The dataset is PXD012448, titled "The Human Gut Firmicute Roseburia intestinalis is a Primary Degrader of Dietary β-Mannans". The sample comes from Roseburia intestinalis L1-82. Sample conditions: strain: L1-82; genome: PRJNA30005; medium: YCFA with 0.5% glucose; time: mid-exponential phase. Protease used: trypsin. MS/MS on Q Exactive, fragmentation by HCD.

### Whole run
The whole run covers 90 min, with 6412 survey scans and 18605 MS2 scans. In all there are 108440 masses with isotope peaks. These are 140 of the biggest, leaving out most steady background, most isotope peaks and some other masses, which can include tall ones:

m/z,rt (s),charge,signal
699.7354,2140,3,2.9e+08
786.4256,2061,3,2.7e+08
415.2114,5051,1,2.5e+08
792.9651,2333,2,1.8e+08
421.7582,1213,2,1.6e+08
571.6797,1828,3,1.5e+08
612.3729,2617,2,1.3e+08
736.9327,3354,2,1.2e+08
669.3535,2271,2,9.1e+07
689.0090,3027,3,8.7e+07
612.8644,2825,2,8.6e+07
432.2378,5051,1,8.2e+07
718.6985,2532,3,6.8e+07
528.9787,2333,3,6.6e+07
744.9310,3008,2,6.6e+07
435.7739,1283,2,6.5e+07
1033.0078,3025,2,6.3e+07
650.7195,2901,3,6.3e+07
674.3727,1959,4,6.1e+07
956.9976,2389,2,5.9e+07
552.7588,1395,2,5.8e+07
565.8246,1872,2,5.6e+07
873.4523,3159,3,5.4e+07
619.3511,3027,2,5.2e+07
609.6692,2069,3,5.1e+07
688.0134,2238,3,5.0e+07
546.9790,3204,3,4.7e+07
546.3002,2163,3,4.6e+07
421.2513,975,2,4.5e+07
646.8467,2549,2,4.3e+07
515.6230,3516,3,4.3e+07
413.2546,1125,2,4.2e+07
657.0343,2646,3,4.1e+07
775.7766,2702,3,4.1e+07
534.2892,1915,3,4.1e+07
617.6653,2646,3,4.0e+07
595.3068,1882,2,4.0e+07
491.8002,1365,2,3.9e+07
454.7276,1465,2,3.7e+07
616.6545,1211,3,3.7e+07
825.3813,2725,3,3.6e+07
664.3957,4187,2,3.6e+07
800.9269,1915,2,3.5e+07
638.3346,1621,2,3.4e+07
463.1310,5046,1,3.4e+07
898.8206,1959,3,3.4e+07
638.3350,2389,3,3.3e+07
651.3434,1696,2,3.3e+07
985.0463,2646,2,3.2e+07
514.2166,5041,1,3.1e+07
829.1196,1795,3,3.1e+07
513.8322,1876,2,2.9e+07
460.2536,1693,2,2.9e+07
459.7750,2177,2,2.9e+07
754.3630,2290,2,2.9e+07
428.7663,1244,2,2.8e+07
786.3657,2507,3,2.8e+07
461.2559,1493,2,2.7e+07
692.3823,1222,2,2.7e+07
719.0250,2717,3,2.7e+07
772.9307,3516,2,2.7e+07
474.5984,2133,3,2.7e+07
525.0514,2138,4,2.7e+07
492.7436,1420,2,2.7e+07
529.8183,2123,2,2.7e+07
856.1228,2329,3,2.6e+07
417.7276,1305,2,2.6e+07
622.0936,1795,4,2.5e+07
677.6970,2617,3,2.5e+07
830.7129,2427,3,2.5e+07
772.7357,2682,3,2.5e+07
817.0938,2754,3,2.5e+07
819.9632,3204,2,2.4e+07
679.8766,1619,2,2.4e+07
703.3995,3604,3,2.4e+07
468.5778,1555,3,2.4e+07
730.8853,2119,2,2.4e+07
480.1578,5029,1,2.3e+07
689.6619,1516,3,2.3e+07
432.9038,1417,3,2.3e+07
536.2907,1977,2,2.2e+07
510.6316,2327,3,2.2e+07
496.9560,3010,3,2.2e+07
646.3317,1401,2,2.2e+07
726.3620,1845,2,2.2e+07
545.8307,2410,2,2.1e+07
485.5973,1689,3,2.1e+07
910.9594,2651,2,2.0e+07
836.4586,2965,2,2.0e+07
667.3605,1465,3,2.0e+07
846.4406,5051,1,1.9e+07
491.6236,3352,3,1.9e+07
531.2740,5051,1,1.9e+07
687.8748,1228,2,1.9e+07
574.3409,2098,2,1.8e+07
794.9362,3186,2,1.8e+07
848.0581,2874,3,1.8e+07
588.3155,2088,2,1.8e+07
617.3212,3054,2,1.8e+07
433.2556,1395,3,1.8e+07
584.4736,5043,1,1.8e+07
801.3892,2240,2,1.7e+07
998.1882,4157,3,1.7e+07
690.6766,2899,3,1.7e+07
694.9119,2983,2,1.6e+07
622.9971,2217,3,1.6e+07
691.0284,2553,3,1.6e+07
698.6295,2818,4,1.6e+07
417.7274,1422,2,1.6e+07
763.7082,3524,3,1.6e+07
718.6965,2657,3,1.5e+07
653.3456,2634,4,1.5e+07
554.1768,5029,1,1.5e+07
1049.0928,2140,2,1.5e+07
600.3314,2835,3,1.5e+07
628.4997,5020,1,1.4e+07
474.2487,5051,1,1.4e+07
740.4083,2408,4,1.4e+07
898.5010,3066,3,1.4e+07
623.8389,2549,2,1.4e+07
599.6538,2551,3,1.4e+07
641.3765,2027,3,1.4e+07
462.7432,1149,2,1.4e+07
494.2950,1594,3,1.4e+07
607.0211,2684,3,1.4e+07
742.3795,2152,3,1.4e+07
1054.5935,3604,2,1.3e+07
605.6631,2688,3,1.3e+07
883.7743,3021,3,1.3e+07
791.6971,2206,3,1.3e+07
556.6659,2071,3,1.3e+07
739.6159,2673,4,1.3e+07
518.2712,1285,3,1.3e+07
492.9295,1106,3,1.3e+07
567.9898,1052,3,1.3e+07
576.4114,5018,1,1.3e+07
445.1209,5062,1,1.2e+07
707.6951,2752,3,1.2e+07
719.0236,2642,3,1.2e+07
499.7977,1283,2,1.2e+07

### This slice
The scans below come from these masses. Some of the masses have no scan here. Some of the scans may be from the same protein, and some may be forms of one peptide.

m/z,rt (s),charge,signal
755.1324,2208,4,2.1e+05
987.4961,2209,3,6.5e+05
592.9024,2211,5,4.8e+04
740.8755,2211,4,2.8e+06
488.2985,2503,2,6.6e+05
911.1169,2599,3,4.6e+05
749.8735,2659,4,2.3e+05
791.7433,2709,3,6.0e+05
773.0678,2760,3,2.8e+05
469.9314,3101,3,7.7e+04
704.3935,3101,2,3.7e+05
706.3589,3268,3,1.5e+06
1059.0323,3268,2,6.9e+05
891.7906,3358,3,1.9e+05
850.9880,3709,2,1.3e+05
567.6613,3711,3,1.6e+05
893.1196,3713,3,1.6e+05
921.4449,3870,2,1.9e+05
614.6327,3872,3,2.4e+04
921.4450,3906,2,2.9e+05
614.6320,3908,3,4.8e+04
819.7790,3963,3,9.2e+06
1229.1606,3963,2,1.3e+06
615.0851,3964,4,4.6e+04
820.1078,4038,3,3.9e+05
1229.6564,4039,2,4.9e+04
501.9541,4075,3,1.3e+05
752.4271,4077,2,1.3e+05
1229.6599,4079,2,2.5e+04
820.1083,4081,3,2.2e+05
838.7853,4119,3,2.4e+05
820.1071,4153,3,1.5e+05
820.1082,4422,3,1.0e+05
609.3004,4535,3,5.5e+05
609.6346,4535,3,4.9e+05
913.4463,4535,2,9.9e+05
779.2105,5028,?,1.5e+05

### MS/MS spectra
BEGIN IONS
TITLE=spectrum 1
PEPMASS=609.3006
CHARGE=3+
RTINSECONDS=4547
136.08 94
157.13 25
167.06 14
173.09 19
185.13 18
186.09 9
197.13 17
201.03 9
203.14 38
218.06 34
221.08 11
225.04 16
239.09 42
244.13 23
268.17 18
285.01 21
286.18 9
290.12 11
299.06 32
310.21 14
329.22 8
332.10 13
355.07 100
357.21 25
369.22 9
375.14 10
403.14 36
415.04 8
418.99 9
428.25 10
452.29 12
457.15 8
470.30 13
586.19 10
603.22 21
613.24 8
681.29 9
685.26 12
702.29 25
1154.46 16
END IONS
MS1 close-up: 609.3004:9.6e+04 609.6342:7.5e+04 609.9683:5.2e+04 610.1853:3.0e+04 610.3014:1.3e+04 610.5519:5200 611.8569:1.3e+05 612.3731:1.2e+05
First choice: GC[+57.0215]NAAEVYSMAIITAALA (0.90)
Fragment ions:
136.08  immonium Y
203.14  y2
403.14  b4
218.06  b2
357.21  internal-ITAA
702.29  b7
244.13  internal-TAA
603.22  b6
268.17  internal-ITA-H2O
185.13  y2-H2O
1154.46  b11
332.10  b3
685.26  b7-NH3
290.12  internal-SMA
428.25  y5-H2O
375.14  a4
586.19  b6-NH3
286.18  internal-ITA
457.15  b5-NH3

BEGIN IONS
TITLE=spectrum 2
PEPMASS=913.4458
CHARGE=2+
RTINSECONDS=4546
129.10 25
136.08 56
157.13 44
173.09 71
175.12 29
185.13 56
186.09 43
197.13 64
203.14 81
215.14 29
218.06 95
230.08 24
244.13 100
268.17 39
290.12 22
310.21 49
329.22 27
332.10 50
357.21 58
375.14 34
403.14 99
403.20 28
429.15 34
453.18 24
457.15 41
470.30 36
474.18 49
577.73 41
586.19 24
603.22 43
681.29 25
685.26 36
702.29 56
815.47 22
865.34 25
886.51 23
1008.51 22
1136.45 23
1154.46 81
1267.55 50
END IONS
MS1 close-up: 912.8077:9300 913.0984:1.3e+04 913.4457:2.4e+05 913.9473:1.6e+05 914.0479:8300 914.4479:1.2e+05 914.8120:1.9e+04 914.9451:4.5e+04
Same neutral mass as scan 1, in a different charge state and at about the same time. The peaks in common include scan 1's b2, b3, b4, b6, b7, b11 and y2.
First choice: GC[+57.0215]NAAEVYSMAIITAALA (0.99)
Fragment ions:
244.13  internal-TAA
403.14  b4
218.06  b2
203.14  y2
1154.46  b11
173.09  internal-TA
197.13  internal-IT-H2O
357.21  internal-ITAA
185.13  y2-H2O
136.08  immonium Y
702.29  b7
332.10  b3
1267.55  b12
474.18  b5
186.09  internal-NA
603.22  b6
457.15  b5-NH3
685.26  b7-NH3
375.14  a4
215.14  internal-IT
403.20  internal-SMAI
586.19  b6-NH3
453.18  internal-YSMA
1136.45  b11-H2O
290.12  internal-SMA

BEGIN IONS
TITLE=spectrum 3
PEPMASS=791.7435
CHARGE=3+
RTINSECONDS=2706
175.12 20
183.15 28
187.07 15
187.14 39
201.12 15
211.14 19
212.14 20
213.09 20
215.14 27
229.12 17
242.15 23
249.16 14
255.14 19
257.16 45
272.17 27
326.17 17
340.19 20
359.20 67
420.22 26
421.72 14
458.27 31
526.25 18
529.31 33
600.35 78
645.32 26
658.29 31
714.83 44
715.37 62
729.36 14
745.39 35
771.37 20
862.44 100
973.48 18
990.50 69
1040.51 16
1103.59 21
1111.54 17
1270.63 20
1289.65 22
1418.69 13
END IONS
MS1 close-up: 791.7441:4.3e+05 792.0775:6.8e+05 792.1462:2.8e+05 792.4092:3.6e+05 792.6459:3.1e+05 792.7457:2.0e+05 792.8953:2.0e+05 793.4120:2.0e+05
First choice: [+57.0215]-AKYPDLPIEGELQFDAAVSPR (0.60) or AK[+57.0215]YPDLPIEGELQFDAAVSPR (0.15)
Same sequence; the site is what is uncertain.
Fragment ions (first sequence):
862.44  y8
600.35  y6
990.50  y9
359.20  y3
715.37  y7
257.16  b2
745.39  b6
529.31  y5
458.27  y4
183.15  internal-LP-CO
272.17  y2
420.22  b3
645.32  y12^2
242.15  internal-LQ
1289.65  y12
1103.59  y10
1270.63  b11
340.19  internal-PIE
213.09  internal-PD
175.12  y1
211.14  internal-LP
255.14  y2-NH3
973.48  y9-NH3
526.25  internal-PIEGE
229.12  internal-DL
326.17  internal-PDL
201.12  internal-DL-CO
187.07  internal-EG
421.72  b7^2
1418.69  y13

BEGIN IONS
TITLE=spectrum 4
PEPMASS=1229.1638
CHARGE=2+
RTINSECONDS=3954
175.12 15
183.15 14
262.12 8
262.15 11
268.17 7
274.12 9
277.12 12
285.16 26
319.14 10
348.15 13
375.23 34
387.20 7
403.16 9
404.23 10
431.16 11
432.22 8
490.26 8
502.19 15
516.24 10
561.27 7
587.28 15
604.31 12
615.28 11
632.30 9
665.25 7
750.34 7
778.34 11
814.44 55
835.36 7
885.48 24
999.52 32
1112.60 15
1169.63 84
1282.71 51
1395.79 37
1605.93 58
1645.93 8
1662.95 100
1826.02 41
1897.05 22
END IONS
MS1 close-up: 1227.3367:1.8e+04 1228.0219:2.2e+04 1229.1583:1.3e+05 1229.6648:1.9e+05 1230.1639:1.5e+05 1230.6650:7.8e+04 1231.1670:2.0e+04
First choice: LGNFEAYGPILLGLNAPINDLSR (0.99)
Fragment ions:
1662.95  y16
1169.63  y11
1605.93  y15
814.44  y7
1282.71  y12
1826.02  y17
1395.79  y13
375.23  y3
999.52  y9
285.16  b3
885.48  y8
1897.05  y18
175.12  y1
587.28  y5-NH3
1112.60  y10
348.15  internal-FEA
277.12  internal-FE
604.31  y5
262.15  y2
778.34  b7-NH3
615.28  b6-NH3
404.23  a4
319.14  internal-GNF
632.30  b6
262.12  internal-NF
1645.93  y16-NH3
490.26  y4
432.22  b4
268.17  internal-GPI
561.27  b5
835.36  b8-NH3

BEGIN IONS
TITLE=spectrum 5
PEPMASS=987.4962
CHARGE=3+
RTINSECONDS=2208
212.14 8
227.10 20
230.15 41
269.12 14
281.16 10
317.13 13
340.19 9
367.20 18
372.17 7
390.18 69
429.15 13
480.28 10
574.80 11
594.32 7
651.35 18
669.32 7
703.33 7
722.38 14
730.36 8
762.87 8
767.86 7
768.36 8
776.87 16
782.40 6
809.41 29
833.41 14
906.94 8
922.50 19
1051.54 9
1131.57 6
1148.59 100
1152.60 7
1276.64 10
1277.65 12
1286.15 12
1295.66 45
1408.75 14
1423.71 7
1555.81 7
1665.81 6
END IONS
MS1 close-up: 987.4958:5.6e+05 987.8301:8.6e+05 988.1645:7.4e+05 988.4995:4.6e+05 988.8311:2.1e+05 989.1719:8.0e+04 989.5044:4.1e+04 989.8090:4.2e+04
First choice: TKC[+57.0215]PGNPVAGHANTFIFPEISAGNIGYK (0.99)
Fragment ions:
1148.59  y11
390.18  b3
1295.66  y12
230.15  b2
809.41  y8
227.10  internal-PE
922.50  y9
367.20  y3
651.35  y6
776.87  b15^2
833.41  b16^2
269.12  internal-PGN
1408.75  y13
722.38  y7
429.15  internal-C[+57.0215]PGN
1286.15  y25^2
1277.65  y12-H2O
574.80  y11^2
480.28  y4
1051.54  y10
340.19  internal-PEI
906.94  b17^2
768.36  b15-NH3^2
212.14  b2-H2O
1555.81  y14
372.17  b3-H2O
703.33  b14^2
767.86  b15-H2O^2
594.32  y5
1131.57  y11-NH3
1665.81  b16

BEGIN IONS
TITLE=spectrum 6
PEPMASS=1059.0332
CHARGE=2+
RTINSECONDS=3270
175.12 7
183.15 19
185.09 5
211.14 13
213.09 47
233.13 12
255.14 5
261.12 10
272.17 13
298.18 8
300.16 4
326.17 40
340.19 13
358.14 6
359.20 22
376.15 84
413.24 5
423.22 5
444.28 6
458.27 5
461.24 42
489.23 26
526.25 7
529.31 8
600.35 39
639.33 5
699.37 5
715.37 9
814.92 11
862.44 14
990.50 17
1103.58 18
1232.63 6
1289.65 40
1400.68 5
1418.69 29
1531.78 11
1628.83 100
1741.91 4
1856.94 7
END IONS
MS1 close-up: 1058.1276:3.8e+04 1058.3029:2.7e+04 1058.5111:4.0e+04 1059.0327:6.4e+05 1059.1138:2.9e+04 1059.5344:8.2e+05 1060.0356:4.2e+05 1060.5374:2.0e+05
First choice: YPDLPIEGELQFDAAVSPR (0.99)
Fragment ions:
1628.83  y15
376.15  b3
213.09  internal-PD
461.24  a4
326.17  internal-PDL
1289.65  y12
600.35  y6
1418.69  y13
489.23  b4
359.20  y3
183.15  internal-LP-CO
1103.58  y10
990.50  y9
862.44  y8
211.14  internal-LP
340.19  internal-PIE
272.17  y2
233.13  a2
1531.78  y14
814.92  y15^2
261.12  b2
715.37  y7
529.31  y5
1856.94  y17
526.25  internal-PIEGE
175.12  y1
1232.63  y11
358.14  b3-H2O
458.27  y4
185.09  internal-SP
1400.68  y13-H2O
255.14  y2-NH3
699.37  b6
423.22  internal-PDLP
639.33  internal-PIEGEL
1741.91  y16
300.16  internal-IEG

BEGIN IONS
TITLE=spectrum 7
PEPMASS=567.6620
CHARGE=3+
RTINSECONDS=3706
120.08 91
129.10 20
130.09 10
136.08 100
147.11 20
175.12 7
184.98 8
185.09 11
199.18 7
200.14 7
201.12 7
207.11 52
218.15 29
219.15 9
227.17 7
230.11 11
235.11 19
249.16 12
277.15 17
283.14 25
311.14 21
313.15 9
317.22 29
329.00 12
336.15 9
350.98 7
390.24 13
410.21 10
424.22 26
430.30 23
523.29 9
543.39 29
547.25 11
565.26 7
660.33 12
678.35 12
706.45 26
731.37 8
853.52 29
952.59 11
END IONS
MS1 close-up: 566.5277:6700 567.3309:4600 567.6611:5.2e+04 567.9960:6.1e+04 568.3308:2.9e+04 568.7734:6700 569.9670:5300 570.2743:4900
First choice: AYTTQLAVFYLIVAK (0.99)
Fragment ions:
136.08  immonium Y
120.08  immonium F
207.11  a2
543.39  y5
853.52  y7
218.15  y2
317.22  y3
424.22  internal-FYL
706.45  y6
283.14  internal-FY-CO
430.30  y4
311.14  internal-FY
147.11  y1
129.10  y1-H2O
235.11  b2
277.15  internal-YL
390.24  internal-YLI
249.16  internal-YL-CO
678.35  b6
660.33  b6-H2O
547.25  b5-H2O
952.59  y8
230.11  internal-TQ
130.09  y1-NH3
410.21  internal-VFY
523.29  internal-VFYL
336.15  b3
731.37  b7-H2O
201.12  y2-NH3
200.14  y2-H2O
227.17  internal-LI
565.26  b5
199.18  internal-LI-CO

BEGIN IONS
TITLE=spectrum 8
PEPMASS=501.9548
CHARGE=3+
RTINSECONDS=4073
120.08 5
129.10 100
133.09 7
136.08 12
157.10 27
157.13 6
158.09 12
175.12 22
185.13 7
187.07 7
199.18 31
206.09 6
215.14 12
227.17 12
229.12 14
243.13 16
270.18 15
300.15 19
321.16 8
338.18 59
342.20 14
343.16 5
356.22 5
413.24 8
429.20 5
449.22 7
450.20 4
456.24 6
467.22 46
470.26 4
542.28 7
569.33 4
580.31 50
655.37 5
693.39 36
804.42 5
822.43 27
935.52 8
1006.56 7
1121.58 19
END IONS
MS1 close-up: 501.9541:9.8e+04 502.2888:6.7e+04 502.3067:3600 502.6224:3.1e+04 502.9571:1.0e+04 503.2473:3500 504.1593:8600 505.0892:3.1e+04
First choice: GVLLDALELLEYR (0.99)
Fragment ions:
129.10  a2
338.18  y2
580.31  y4
467.22  y3
693.39  y5
199.18  internal-LL-CO
822.43  y6
157.10  b2
175.12  y1
300.15  internal-LDA
1121.58  y9
243.13  internal-LE
270.18  b3
342.20  internal-LLD
229.12  internal-LD
158.09  y1-NH3
136.08  immonium Y
227.17  internal-LL
215.14  internal-LE-CO
935.52  y7
321.16  y2-NH3
413.24  internal-LLDA
185.13  internal-AL
187.07  internal-DA
1006.56  y8
449.22  y3-H2O
157.13  internal-AL-CO
804.42  y6-H2O
356.22  internal-LEL
429.20  internal-DALE
450.20  y3-NH3
569.33  b6

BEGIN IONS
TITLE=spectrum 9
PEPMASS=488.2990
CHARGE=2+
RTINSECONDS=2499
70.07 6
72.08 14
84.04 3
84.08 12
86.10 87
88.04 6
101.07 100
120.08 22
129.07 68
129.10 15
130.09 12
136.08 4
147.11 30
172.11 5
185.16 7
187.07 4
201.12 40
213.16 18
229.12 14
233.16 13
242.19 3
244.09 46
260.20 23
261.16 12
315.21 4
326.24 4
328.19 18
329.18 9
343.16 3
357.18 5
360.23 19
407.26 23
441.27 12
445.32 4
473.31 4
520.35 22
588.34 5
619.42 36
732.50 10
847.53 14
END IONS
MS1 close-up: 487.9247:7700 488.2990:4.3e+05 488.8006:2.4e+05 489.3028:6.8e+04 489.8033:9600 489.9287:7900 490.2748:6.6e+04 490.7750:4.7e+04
First choice: GADIVLFIK (0.99)
Fragment ions:
101.07  a2
86.10  immonium L/I
129.07  b2
244.09  b3
201.12  internal-DI-CO
619.42  y5
147.11  y1
407.26  y3
260.20  y2
520.35  y4
120.08  immonium F
360.23  internal-VLF
328.19  internal-DIV
213.16  internal-IV
129.10  y1-H2O
847.53  y7
72.08  immonium V
229.12  internal-DI
233.16  internal-LF-CO
441.27  internal-DIVL
261.16  internal-LF
84.08  immonium K-NH3
130.09  y1-NH3
732.50  y6
329.18  a4
185.16  internal-IV-CO
88.04  immonium D
357.18  b4
187.07  internal-AD
326.24  internal-IVL
473.31  internal-IVLF
242.19  y2-H2O

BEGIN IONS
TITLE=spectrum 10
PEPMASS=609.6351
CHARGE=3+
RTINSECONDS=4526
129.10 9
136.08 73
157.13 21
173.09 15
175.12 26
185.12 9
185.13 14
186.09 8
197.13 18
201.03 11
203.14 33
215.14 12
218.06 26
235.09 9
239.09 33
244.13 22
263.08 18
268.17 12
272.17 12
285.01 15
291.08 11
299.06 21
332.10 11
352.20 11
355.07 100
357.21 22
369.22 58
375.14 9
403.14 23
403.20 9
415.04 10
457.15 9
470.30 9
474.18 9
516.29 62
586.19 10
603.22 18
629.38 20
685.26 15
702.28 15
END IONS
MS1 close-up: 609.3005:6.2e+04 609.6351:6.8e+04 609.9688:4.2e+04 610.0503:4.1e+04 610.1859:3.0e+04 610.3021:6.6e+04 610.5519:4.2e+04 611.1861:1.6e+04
First choice: GC[+57.0215]NAAEVYSMAIITAALA isolated at M+1 (0.90)
Fragment ions:
136.08  immonium Y
203.14  y2
218.06  b2
403.14  b4
244.13  internal-TAA
357.21  internal-ITAA
603.22  b6
685.26  b7-NH3
702.28  b7
185.13  y2-H2O
332.10  b3
586.19  b6-NH3
457.15  b5-NH3
403.20  internal-SMAI
375.14  a4
474.18  b5

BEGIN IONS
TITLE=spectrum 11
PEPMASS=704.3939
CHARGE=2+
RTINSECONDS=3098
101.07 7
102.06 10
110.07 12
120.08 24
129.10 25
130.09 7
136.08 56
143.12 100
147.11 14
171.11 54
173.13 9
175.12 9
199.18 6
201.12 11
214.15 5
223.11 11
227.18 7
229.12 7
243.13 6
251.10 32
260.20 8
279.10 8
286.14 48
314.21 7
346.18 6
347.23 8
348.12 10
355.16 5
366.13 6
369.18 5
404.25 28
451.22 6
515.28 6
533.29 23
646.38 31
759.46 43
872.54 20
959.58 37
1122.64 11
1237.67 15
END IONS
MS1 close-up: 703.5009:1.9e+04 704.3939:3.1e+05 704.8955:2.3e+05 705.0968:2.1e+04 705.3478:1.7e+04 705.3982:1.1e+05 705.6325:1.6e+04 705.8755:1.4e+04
First choice: GLDYSILLEGSLK (0.99)
Fragment ions:
143.12  a2
136.08  immonium Y
171.11  b2
286.14  b3
759.46  y7
959.58  y9
251.10  internal-YS
646.38  y6
404.25  y4
129.10  y1-H2O
533.29  y5
872.54  y8
1237.67  y11
147.11  y1
1122.64  y10
223.11  internal-YS-CO
201.12  internal-SI
348.12  internal-DYS-H2O
102.06  immonium E
173.13  internal-SI-CO
347.23  y3
279.10  internal-DY
260.20  y2
227.18  internal-IL
130.09  y1-NH3
314.21  internal-SIL
229.12  internal-LD
366.13  internal-DYS
199.18  internal-IL-CO
243.13  internal-LE
515.28  y5-H2O

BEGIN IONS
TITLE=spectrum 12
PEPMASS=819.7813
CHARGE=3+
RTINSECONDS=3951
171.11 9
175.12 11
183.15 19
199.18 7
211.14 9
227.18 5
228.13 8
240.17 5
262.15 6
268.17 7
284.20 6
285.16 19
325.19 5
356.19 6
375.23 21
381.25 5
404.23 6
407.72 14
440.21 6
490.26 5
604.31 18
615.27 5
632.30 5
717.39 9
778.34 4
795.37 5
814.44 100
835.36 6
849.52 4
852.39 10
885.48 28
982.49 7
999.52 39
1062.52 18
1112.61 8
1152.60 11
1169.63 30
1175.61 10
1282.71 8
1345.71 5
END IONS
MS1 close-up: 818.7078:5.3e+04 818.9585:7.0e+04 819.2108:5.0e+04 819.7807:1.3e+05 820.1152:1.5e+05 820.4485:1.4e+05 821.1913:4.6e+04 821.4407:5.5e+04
The same neutral mass as scan 4, in a different charge state and at about the same time. Shared peaks include that scan's y4, y5, y7, y8, y9, y10, y11 and y12.
First choice: LGNFEAYGPILLGLNAPINDLSR (0.99)
Fragment ions:
814.44  y7
999.52  y9
1169.63  y11
885.48  y8
375.23  y3
285.16  b3
183.15  internal-PI-CO
604.31  y5
1062.52  b10
407.72  y7^2
175.12  y1
1152.60  y11-NH3
852.39  b8
1175.61  b11
171.11  b2
211.14  internal-PI
717.39  y6
228.13  internal-LN
1282.71  y12
1112.61  y10
268.17  internal-GPI
982.49  y9-NH3
199.18  internal-IL-CO
835.36  b8-NH3
356.19  internal-GLNA
284.20  internal-LLG
262.15  y2
440.21  internal-PIND
227.18  internal-IL
490.26  y4
795.37  b7
325.19  internal-PIN
1345.71  b13
381.25  internal-GPIL
632.30  b6
615.27  b6-NH3
778.34  b7-NH3

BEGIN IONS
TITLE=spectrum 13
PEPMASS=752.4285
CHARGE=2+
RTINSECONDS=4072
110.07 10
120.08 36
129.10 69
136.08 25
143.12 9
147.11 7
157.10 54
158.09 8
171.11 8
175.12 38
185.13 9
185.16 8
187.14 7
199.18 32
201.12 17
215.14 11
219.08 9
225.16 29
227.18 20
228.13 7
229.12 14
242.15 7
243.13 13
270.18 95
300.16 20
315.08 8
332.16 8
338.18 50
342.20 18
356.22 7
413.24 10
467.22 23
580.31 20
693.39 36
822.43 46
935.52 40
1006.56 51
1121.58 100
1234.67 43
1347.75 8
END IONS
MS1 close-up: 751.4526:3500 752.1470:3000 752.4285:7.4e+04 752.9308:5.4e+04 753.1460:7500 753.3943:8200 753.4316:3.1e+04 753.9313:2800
Same neutral mass as scan 8, at another charge and at about the same time. Recurring here: scan 8's y2, y3, y4, y5, y6, y7, y8 and y9.
First choice: GVLLDALELLEYR (0.99)
Fragment ions:
1121.58  y9
270.18  b3
129.10  a2
157.10  b2
1006.56  y8
338.18  y2
822.43  y6
1234.67  y10
935.52  y7
175.12  y1
693.39  y5
199.18  internal-LL-CO
136.08  immonium Y
467.22  y3
580.31  y4
227.18  internal-LL
300.16  internal-LDA
342.20  internal-LLD
201.12  internal-LD-CO
229.12  internal-LD
243.13  internal-LE
215.14  internal-LE-CO
413.24  internal-LLDA
185.13  internal-AL
158.09  y1-NH3
1347.75  y11
356.22  internal-LEL

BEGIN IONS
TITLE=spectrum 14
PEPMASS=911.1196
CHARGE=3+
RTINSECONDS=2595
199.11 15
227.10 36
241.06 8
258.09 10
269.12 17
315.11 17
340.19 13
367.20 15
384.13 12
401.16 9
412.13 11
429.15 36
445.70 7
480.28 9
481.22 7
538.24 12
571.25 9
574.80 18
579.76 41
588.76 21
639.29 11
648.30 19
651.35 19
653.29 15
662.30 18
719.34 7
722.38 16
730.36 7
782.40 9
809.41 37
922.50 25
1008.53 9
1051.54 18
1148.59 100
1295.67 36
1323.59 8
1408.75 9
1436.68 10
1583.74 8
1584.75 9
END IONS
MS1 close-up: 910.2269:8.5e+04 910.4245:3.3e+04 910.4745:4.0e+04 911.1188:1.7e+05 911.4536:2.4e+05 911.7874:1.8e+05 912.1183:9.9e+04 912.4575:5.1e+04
Against scan 5, the neutral mass is about 229.13 Da lighter. Shared peaks include that scan's y7, y8, y9, y10, y11, y11^2, y12 and y13. Moved by the same mass, divided by the ion's charge: scan 5's b14^2 to 588.76 (b12^2 here), b15^2 to 662.30 (b13^2 here), b16 to 1436.68 (b14 here).
First choice: C[+57.0215]PGNPVAGHANTFIFPEISAGNIGYK (0.99)
Fragment ions:
1148.59  y11
579.76  b12-H2O^2
809.41  y8
429.15  b4
227.10  internal-PE
1295.67  y12
922.50  y9
588.76  b12^2
651.35  y6
662.30  b13^2
574.80  y11^2
1051.54  y10
269.12  internal-PGN
315.11  b3
722.38  y7
653.29  b13-H2O^2
367.20  y3
199.11  internal-PE-CO
340.19  internal-PEI
538.24  b11^2
412.13  b4-NH3
258.09  b2
1436.68  b14
1408.75  y13
401.16  a4
480.28  y4
1584.75  b15 iso1
1583.74  b15
1323.59  b13
445.70  b9^2
481.22  b10^2

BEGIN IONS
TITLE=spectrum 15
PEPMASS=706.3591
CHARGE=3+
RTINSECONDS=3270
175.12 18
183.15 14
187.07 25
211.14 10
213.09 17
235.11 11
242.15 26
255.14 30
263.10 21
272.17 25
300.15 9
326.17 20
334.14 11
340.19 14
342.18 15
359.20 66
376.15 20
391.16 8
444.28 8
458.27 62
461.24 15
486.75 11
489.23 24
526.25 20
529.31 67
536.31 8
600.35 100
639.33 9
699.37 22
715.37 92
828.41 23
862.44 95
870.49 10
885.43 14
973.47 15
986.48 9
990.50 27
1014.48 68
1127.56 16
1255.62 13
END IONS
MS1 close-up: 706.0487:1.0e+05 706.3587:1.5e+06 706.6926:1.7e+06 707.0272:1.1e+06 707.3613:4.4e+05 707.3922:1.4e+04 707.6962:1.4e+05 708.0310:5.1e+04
Same neutral mass as scan 6, at another charge and at about the same time. The peaks in common include that scan's y2, y3, y4, y5, y6, y7, y8 and y9.
First choice: YPDLPIEGELQFDAAVSPR (0.98)
Fragment ions:
600.35  y6
862.44  y8
715.37  y7
1014.48  b9
529.31  y5
359.20  y3
458.27  y4
255.14  y2-NH3
990.50  y9
242.15  internal-LQ
187.07  internal-EG
272.17  y2
489.23  b4
828.41  b7
699.37  b6
263.10  internal-FD
376.15  b3
326.17  internal-PDL
526.25  internal-PIEGE
175.12  y1
213.09  internal-PD
1127.56  b10
342.18  y3-NH3
973.47  y9-NH3
461.24  a4
340.19  internal-PIE
183.15  internal-LP-CO
885.43  b8
1255.62  b11
235.11  internal-FD-CO
486.75  y9-H2O^2
334.14  internal-FDA
211.14  internal-LP
986.48  a9
639.33  internal-PIEGEL
300.15  internal-IEG
536.31  internal-PDLPI
391.16  internal-QFD

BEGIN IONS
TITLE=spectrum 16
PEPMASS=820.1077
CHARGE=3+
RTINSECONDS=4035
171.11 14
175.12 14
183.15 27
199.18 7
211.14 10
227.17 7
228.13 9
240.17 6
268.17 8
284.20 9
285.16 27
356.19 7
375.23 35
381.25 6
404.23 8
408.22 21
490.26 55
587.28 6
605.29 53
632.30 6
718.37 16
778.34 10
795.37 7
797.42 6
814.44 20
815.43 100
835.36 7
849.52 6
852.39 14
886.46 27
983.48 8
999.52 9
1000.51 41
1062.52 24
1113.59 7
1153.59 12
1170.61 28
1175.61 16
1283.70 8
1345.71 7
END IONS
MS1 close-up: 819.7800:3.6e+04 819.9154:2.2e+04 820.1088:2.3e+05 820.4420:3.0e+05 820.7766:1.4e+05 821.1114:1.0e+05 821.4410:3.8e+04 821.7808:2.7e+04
Against scan 12, this peptide measures about 0.98 Da heavier. The peaks in common include scan 12's b7, b8, b10, b11, b13, y1, y3 and y4. Shifted by that mass, divided by the ion's charge: that scan's y5 to 605.29, y6 to 718.37, y7 to 815.43, y7^2 to 408.22, y8 to 886.46.
First choice: LGNFEAYGPILLGLNAPIN[+0.9840]DLSR (0.99)
Fragment ions:
815.43  y7
490.26  y4
605.29  y5
1000.51  y9
375.23  y3
1170.61  y11
183.15  internal-PI-CO
886.46  y8
285.16  b3
1062.52  b10
408.22  y7^2
1175.61  b11
718.37  y6
175.12  y1
171.11  b2
852.39  b8
1153.59  y11-NH3
211.14  internal-PI
778.34  b7-NH3
228.13  internal-LN
284.20  internal-LLG
983.48  y9-NH3
1283.70  y12
268.17  internal-GPI
199.18  internal-IL-CO
356.19  internal-GLNA
1345.71  b13
795.37  b7
835.36  b8-NH3
227.17  internal-IL
1113.59  y10
587.28  y5-H2O
632.30  b6
797.42  y7-H2O
381.25  internal-GPIL

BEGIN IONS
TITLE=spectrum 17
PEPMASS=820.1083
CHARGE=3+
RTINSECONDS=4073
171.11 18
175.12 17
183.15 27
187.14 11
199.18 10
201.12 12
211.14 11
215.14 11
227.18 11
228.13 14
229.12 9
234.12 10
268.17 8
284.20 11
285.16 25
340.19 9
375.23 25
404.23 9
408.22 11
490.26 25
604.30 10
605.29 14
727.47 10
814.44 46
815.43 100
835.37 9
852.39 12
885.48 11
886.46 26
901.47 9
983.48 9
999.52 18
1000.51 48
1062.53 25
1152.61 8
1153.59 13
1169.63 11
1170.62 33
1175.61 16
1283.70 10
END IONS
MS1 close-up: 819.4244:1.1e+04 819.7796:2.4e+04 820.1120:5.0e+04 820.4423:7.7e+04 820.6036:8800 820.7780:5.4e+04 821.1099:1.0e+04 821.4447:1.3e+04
The same precursor as scan 16. Shared peaks include that scan's y4, y5, y7, y7^2, y8, y9, y11 and y12.
First choice: LGNFEAYGPILLGLNAPIN[+0.9840]DLSR (0.95)
Fragment ions:
815.43  y7
1000.51  y9
1170.62  y11
183.15  internal-PI-CO
886.46  y8
490.26  y4
375.23  y3
285.16  b3
1062.53  b10
171.11  b2
175.12  y1
1175.61  b11
605.29  y5
228.13  internal-LN
1153.59  y11-NH3
201.12  internal-LS
852.39  b8
408.22  y7^2
211.14  internal-PI
227.18  internal-IL
284.20  internal-LLG
199.18  internal-IL-CO
1283.70  y12
229.12  internal-IN[+0.9840]
835.37  b8-NH3
983.48  y9-NH3
268.17  internal-GPI

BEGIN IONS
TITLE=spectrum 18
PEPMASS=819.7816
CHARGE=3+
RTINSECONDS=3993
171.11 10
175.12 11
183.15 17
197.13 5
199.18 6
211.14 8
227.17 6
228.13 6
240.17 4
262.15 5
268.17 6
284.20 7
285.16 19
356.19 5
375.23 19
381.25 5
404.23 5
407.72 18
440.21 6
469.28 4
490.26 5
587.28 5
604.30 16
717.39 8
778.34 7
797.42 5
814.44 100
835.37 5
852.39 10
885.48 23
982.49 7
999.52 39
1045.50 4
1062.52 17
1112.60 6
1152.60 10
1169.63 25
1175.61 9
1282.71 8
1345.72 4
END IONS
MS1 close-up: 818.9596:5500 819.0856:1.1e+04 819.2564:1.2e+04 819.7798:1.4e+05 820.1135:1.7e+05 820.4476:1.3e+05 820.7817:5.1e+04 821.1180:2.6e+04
The same precursor as scan 12. Recurring here: that scan's y6, y7, y7^2, y8, y9, y10, y11 and y12.
First choice: LGNFEAYGPILLGLNAPINDLSR (0.99)
Fragment ions:
814.44  y7
999.52  y9
1169.63  y11
885.48  y8
375.23  y3
285.16  b3
407.72  y7^2
183.15  internal-PI-CO
1062.52  b10
604.30  y5
175.12  y1
852.39  b8
171.11  b2
1152.60  y11-NH3
1175.61  b11
1282.71  y12
717.39  y6
211.14  internal-PI
982.49  y9-NH3
284.20  internal-LLG
778.34  b7-NH3
227.17  internal-IL
228.13  internal-LN
199.18  internal-IL-CO
1112.60  y10
268.17  internal-GPI
440.21  internal-PIND
356.19  internal-GLNA
835.37  b8-NH3
262.15  y2
797.42  y7-NH3
490.26  y4
587.28  y5-NH3
381.25  internal-GPIL
1045.50  b10-NH3
1345.72  b13

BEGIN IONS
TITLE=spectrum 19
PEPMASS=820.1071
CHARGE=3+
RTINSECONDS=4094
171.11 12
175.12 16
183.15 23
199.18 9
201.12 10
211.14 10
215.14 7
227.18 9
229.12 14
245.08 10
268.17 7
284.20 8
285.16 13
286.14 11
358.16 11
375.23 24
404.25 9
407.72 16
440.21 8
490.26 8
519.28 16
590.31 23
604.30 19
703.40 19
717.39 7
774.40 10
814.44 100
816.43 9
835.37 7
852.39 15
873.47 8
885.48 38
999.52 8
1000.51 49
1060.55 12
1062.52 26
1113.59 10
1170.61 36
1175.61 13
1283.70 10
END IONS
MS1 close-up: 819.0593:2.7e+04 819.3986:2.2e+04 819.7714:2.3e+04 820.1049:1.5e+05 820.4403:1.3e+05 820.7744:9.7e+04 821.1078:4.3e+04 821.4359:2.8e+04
The same precursor as scan 16. A modification may sit on another residue here, which would move the fragments between the two sites. Recurring here: scan 16's b11, y1, y3, y4, y9, y10, y11 and y12.
First choice: LGNFEAYGPILLGLN[+0.9840]APINDLSR (0.99)
Fragment ions:
814.44  y7
1000.51  y9
885.48  y8
1170.61  y11
1062.52  b10
375.23  y3
183.15  internal-PI-CO
604.30  y5
407.72  y7^2
175.12  y1
852.39  b8
229.12  internal-LN[+0.9840]
1175.61  b11
285.16  b3
171.11  b2
286.14  internal-GLN[+0.9840]
1283.70  y12
211.14  internal-PI
1113.59  y10
201.12  internal-LS
199.18  internal-IL-CO
227.18  internal-IL
284.20  internal-LLG
440.21  internal-PIND
490.26  y4
268.17  internal-GPI
717.39  y6
835.37  b8-NH3

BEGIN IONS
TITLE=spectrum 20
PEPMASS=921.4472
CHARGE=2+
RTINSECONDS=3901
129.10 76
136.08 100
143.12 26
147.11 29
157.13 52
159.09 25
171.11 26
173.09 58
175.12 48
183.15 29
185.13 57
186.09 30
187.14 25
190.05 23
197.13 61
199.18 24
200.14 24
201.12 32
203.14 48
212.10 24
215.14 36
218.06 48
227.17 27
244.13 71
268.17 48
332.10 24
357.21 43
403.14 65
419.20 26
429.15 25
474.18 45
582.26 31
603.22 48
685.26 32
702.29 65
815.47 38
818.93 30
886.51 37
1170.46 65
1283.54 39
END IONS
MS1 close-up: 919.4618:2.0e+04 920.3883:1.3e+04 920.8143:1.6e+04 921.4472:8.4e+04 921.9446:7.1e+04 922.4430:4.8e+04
Against scan 1, this peptide measures about 16.00 Da heavier. Recurring here: scan 1's b2, b3, b4, b6, b7 and y2. Shifted by that mass: scan 1's b11 to 1170.46.
First choice: GC[+57.0215]NAAEVYSM[+15.9949]AIITAALA (0.99)
Fragment ions:
136.08  immonium Y
244.13  internal-TAA
1170.46  b11
403.14  b4
702.29  b7
185.13  y2-H2O
203.14  y2
218.06  b2
603.22  b6
474.18  b5
357.21  internal-ITAA
1283.54  b12
685.26  b7-NH3
419.20  internal-SM[+15.9949]AI
332.10  b3

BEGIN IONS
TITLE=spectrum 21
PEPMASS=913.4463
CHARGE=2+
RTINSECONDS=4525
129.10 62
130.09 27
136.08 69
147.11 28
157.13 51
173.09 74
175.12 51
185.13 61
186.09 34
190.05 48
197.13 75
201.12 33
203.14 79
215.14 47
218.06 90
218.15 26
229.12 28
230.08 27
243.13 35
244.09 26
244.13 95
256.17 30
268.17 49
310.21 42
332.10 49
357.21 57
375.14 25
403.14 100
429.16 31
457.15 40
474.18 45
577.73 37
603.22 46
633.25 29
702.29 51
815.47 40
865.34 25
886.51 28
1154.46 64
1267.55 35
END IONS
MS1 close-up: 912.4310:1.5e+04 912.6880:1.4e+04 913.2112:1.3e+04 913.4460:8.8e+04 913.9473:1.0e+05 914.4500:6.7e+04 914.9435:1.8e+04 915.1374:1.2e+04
The same precursor as scan 2 and at about the same time. Recurring here: scan 2's b3, b4, b5, b6, b7, b11, b12 and y2.
First choice: GC[+57.0215]NAAEVYSMAIITAALA (0.99)
Fragment ions:
403.14  b4
244.13  internal-TAA
218.06  b2
203.14  y2
136.08  immonium Y
1154.46  b11
185.13  y2-H2O
357.21  internal-ITAA
702.29  b7
332.10  b3
603.22  b6
474.18  b5
457.15  b5-NH3
1267.55  b12
256.17  y3-H2O
375.14  a4
865.34  b8

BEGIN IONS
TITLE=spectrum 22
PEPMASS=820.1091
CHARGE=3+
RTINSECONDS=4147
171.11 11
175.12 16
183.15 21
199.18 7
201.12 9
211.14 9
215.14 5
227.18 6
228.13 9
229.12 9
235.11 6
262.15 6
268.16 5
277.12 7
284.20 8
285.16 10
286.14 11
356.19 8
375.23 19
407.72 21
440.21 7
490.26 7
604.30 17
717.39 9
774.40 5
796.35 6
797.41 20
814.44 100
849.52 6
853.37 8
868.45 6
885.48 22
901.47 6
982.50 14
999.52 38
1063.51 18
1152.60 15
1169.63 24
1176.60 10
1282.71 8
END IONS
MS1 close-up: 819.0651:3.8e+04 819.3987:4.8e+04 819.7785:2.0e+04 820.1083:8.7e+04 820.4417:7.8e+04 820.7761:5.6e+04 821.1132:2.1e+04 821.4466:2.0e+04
The same precursor as scan 17. A modification may sit on another residue here, which would move the fragments between the two sites. Recurring here: that scan's b2, y1, y3 and y4.
First choice: LGN[+0.9840]FEAYGPILLGLNAPINDLSR (0.90)
Fragment ions:
814.44  y7
999.52  y9
1169.63  y11
885.48  y8
407.72  y7^2
183.15  internal-PI-CO
797.41  y7-NH3
375.23  y3
1063.51  b10
604.30  y5
175.12  y1
1152.60  y11-NH3
982.50  y9-NH3
286.14  b3
171.11  b2
1176.60  b11
285.16  internal-GLN
228.13  internal-LN
229.12  internal-DL
717.39  y6
201.12  internal-LS
211.14  internal-PI
284.20  internal-LLG
356.19  internal-GLNA
1282.71  y12
853.37  b8
199.18  internal-IL-CO
490.26  y4
440.21  internal-PIND
277.12  internal-FE
868.45  y8-NH3
235.11  internal-AY
227.18  internal-IL
796.35  b7
262.15  y2
268.16  internal-GPI

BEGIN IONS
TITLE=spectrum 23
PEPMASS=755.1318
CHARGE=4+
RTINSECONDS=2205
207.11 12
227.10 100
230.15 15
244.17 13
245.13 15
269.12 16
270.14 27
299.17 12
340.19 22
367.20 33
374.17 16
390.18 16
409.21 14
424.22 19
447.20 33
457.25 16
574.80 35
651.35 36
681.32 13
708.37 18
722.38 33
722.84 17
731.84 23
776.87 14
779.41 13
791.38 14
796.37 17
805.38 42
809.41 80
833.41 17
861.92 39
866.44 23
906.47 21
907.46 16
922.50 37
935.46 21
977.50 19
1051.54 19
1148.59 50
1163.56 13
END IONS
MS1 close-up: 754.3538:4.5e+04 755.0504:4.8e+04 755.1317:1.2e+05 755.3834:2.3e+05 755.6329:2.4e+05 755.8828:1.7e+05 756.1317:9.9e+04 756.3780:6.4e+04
First choice: unidentified

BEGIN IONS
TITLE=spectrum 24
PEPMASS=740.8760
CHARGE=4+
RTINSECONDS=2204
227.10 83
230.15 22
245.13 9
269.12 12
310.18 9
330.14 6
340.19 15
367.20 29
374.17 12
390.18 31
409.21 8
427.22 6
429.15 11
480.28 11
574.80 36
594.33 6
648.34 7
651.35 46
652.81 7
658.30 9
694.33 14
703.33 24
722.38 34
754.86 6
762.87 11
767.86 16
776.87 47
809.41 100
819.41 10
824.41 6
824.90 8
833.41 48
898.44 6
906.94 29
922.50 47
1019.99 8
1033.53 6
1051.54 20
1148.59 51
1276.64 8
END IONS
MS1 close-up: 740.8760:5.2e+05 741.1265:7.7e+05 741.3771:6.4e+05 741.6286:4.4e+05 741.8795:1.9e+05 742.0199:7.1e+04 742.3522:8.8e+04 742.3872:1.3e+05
Same neutral mass as scan 5, in a different charge state and at about the same time. Recurring here: scan 5's y5, y6, y7, y8, y9, y10, y11 and y11^2.
First choice: TKC[+57.0215]PGNPVAGHANTFIFPEISAGNIGYK (0.99)
Fragment ions:
809.41  y8
227.10  internal-PE
1148.59  y11
833.41  b16^2
922.50  y9
776.87  b15^2
651.35  y6
574.80  y11^2
722.38  y7
390.18  b3
906.94  b17^2
367.20  y3
703.33  b14^2
230.15  b2
1051.54  y10
767.86  b15-H2O^2
340.19  internal-PEI
694.33  b14-H2O^2
269.12  internal-PGN
374.17  internal-FPE
480.28  y4
429.15  internal-C[+57.0215]PGN
310.18  y2
658.30  b6
245.13  internal-FP
1019.99  b19^2
824.90  b16-NH3^2
648.34  y12^2
652.81  b13^2
594.33  y5
824.41  b16-H2O^2
1033.53  y10-H2O
330.14  internal-SAGN
427.22  internal-PEIS
898.44  b17-NH3^2

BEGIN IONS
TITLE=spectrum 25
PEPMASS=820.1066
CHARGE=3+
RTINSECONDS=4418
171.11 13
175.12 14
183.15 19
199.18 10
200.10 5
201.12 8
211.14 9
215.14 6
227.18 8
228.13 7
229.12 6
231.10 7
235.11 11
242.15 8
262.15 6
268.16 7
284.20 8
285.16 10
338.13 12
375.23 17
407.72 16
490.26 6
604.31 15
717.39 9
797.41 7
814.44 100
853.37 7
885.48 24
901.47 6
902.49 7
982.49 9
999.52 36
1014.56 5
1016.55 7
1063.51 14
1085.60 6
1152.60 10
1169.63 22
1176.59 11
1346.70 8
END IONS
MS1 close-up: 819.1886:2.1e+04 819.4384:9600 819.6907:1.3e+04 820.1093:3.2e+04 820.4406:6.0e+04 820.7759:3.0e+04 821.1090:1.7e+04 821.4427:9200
The same precursor as scan 19, but 5 min later. A modification may sit on another residue here, which would move the fragments between the two sites. Recurring here: that scan's y1, y3, y4, y5, y6, y7, y7^2 and y8.
First choice: LGN[+0.9840]FEAYGPILLGLNAPINDLSR (0.50)
Fragment ions:
814.44  y7
999.52  y9
885.48  y8
1169.63  y11
183.15  internal-PI-CO
375.23  y3
407.72  y7^2
604.31  y5
175.12  y1
1063.51  b10
171.11  b2
235.11  internal-AY
1176.59  b11
1152.60  y11-NH3
199.18  internal-IL-CO
285.16  internal-GLN
717.39  y6
982.49  y9-NH3
211.14  internal-PI
201.12  internal-LS
1346.70  b13
227.18  internal-IL
284.20  internal-LLG
228.13  internal-LN
268.16  internal-GPI
797.41  y7-NH3
853.37  b8
490.26  y4
262.15  y2
229.12  internal-DL

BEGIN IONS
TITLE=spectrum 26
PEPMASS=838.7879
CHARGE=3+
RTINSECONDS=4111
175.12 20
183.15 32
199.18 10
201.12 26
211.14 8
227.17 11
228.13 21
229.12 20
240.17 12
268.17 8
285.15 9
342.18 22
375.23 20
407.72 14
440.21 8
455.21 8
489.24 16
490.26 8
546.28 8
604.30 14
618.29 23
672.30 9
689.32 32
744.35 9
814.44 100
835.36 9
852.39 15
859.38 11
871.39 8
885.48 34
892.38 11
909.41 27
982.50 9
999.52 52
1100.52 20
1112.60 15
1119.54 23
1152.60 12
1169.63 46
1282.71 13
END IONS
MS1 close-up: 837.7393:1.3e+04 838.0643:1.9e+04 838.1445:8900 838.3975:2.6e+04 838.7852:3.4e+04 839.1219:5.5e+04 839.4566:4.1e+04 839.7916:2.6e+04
Compared with scan 18, this peptide measures about 57.02 Da heavier. Recurring here: that scan's y5, y7, y7^2, y8, y9, y10, y11 and y12. Shifted by that mass: that scan's b2 to 228.13, b3 to 342.18, b8 to 909.41, b10 to 1119.54.
First choice: [+57.0215]-LGNFEAYGPILLGLNAPINDLSR (0.70)
Fragment ions:
814.44  y7
999.52  y9
1169.63  y11
885.48  y8
183.15  internal-PI-CO
689.32  b6
909.41  b8
201.12  internal-LS
1119.54  b10
618.29  b5
342.18  b3
228.13  b2
375.23  y3
229.12  internal-DL
175.12  y1
489.24  b4
852.39  b7
1112.60  y10
604.30  y5
407.72  y7^2
1282.71  y12
1152.60  y11-NH3
227.17  internal-IL
892.38  b8-NH3
199.18  internal-IL-CO
672.30  b6-NH3
285.15  internal-GLN
982.50  y9-NH3
835.36  b7-NH3
440.21  internal-PIND
268.17  internal-GPI
490.26  y4
211.14  internal-PI

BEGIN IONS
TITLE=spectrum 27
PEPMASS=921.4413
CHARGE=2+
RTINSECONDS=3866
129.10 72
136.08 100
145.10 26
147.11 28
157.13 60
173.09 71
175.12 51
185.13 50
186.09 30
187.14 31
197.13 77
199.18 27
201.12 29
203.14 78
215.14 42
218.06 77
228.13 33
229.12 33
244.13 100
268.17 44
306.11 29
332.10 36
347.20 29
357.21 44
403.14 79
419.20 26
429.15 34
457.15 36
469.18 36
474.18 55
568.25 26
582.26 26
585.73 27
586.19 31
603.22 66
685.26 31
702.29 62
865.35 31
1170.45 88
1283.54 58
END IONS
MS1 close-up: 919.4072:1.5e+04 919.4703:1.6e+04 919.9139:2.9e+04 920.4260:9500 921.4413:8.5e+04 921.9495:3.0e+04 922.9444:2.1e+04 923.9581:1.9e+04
Same precursor as scan 20. The peaks in common include scan 20's b3, b4, b5, b6, b7, b11, b12 and y2.
First choice: GC[+57.0215]NAAEVYSM[+15.9949]AIITAALA (0.99)
Fragment ions:
136.08  immonium Y
244.13  internal-TAA
1170.45  b11
403.14  b4
203.14  y2
197.13  internal-IT-H2O
218.06  b2
173.09  internal-TA
603.22  b6
702.29  b7
1283.54  b12
474.18  b5
185.13  y2-H2O
357.21  internal-ITAA
215.14  internal-IT
469.18  internal-YSM[+15.9949]A
457.15  b5-NH3
332.10  b3
229.12  internal-EV
586.19  b6-NH3
865.35  b8
187.14  internal-IT-CO
685.26  b7-NH3
186.09  internal-NA
306.11  internal-SM[+15.9949]A
201.12  internal-EV-CO
145.10  internal-TA-CO
419.20  internal-SM[+15.9949]AI

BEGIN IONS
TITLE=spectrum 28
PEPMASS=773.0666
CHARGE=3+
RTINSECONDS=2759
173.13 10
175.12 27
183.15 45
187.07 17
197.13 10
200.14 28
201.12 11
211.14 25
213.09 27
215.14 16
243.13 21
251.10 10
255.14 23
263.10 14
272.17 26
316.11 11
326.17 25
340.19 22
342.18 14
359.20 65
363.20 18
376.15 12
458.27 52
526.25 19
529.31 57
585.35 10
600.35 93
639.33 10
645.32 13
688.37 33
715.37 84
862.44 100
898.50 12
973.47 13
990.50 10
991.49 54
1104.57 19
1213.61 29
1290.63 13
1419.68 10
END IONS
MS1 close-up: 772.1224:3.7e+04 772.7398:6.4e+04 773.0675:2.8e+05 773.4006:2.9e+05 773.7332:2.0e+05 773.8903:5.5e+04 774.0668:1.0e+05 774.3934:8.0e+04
Compared with scan 15, this peptide measures about 200.12 Da heavier. Recurring here: that scan's y1, y2, y3, y4, y5, y6, y7 and y8.
First choice: AKYPDLPIEGELQ[+0.9840]FDAAVSPR (0.98)
Fragment ions:
862.44  y8
600.35  y6
715.37  y7
359.20  y3
529.31  y5
991.49  y9
458.27  y4
183.15  internal-LP-CO
688.37  b6
1213.61  b11
200.14  b2
175.12  y1
213.09  internal-PD
272.17  y2
211.14  internal-LP
326.17  internal-PDL
255.14  y2-NH3
340.19  internal-PIE
243.13  internal-IE
1104.57  y10
526.25  internal-PIEGE
363.20  b3
187.07  internal-EG
215.14  internal-IE-CO
263.10  internal-FD
342.18  y3-NH3
1290.63  y12
973.47  y9-H2O
376.15  internal-YPD
898.50  b8
316.11  internal-EGE
639.33  internal-PIEGEL
1419.68  y13

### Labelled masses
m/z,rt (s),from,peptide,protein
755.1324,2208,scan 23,unknown,-
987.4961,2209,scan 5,TKC[+57.0215]PGNPVAGHANTFIFPEISAGNIGYK,pta
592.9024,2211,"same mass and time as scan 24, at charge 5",TKC[+57.0215]PGNPVAGHANTFIFPEISAGNIGYK,pta
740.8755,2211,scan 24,TKC[+57.0215]PGNPVAGHANTFIFPEISAGNIGYK,pta
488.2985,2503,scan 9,GADIVLFIK,glmS
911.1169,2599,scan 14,C[+57.0215]PGNPVAGHANTFIFPEISAGNIGYK,pta
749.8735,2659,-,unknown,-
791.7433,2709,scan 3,[+57.0215]-AKYPDLPIEGELQFDAAVSPR (uncertain),"pta, if the peptide is right"
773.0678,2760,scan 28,AKYPDLPIEGELQ[+0.9840]FDAAVSPR,pta
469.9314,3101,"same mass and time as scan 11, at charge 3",GLDYSILLEGSLK,glmS
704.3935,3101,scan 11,GLDYSILLEGSLK,glmS
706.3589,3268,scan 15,YPDLPIEGELQFDAAVSPR,pta
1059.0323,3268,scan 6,YPDLPIEGELQFDAAVSPR,pta
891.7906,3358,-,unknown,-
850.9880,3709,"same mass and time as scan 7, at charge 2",AYTTQLAVFYLIVAK,glmS
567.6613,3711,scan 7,AYTTQLAVFYLIVAK,glmS
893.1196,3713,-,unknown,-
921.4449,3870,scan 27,GC[+57.0215]NAAEVYSM[+15.9949]AIITAALA,pta
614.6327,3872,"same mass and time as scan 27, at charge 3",GC[+57.0215]NAAEVYSM[+15.9949]AIITAALA,pta
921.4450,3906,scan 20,GC[+57.0215]NAAEVYSM[+15.9949]AIITAALA,pta
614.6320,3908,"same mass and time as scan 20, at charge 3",GC[+57.0215]NAAEVYSM[+15.9949]AIITAALA,pta
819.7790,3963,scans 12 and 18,LGNFEAYGPILLGLNAPINDLSR,pta
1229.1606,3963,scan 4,LGNFEAYGPILLGLNAPINDLSR,pta
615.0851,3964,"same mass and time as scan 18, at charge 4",LGNFEAYGPILLGLNAPINDLSR,pta
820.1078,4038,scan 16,LGNFEAYGPILLGLNAPIN[+0.9840]DLSR,pta
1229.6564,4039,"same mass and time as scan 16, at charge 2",LGNFEAYGPILLGLNAPIN[+0.9840]DLSR,pta
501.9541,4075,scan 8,GVLLDALELLEYR,glmS
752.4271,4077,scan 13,GVLLDALELLEYR,glmS
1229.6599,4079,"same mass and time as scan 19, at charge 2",LGNFEAYGPILLGLN[+0.9840]APINDLSR,pta
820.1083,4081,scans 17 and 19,LGNFEAYGPILLGLN[+0.9840]APINDLSR,pta
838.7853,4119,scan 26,[+57.0215]-LGNFEAYGPILLGLNAPINDLSR (uncertain),"pta, if the peptide is right"
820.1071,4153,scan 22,LGN[+0.9840]FEAYGPILLGLNAPINDLSR,pta
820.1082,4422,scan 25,LGN[+0.9840]FEAYGPILLGLNAPINDLSR (uncertain),"pta, if the peptide is right"
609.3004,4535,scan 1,GC[+57.0215]NAAEVYSMAIITAALA,pta
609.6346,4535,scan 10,GC[+57.0215]NAAEVYSMAIITAALA isolated at M+1,pta
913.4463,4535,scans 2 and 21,GC[+57.0215]NAAEVYSMAIITAALA,pta
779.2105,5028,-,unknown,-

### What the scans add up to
- Scans 1, 2, 4, 5, 6, 10, 12, 14, 15, 16, 17, 18, 19, 20, 21, 22, 24, 27 and 28: 6 peptides of Phosphate acetyltransferase (pta, C7GFE6). These scans cover residues 250-270, 274-301 and 306-346 of its 346 residues. Scans 3, 25 and 26 may belong here too.
- Scans 7, 8, 9, 11 and 13: 4 peptides of Glutamine--fructose-6-phosphate aminotransferase [isomerizing] (glmS, C7G6I4). These scans cover residues 15-27, 401-415, 471-483 and 538-546 of its 606 residues.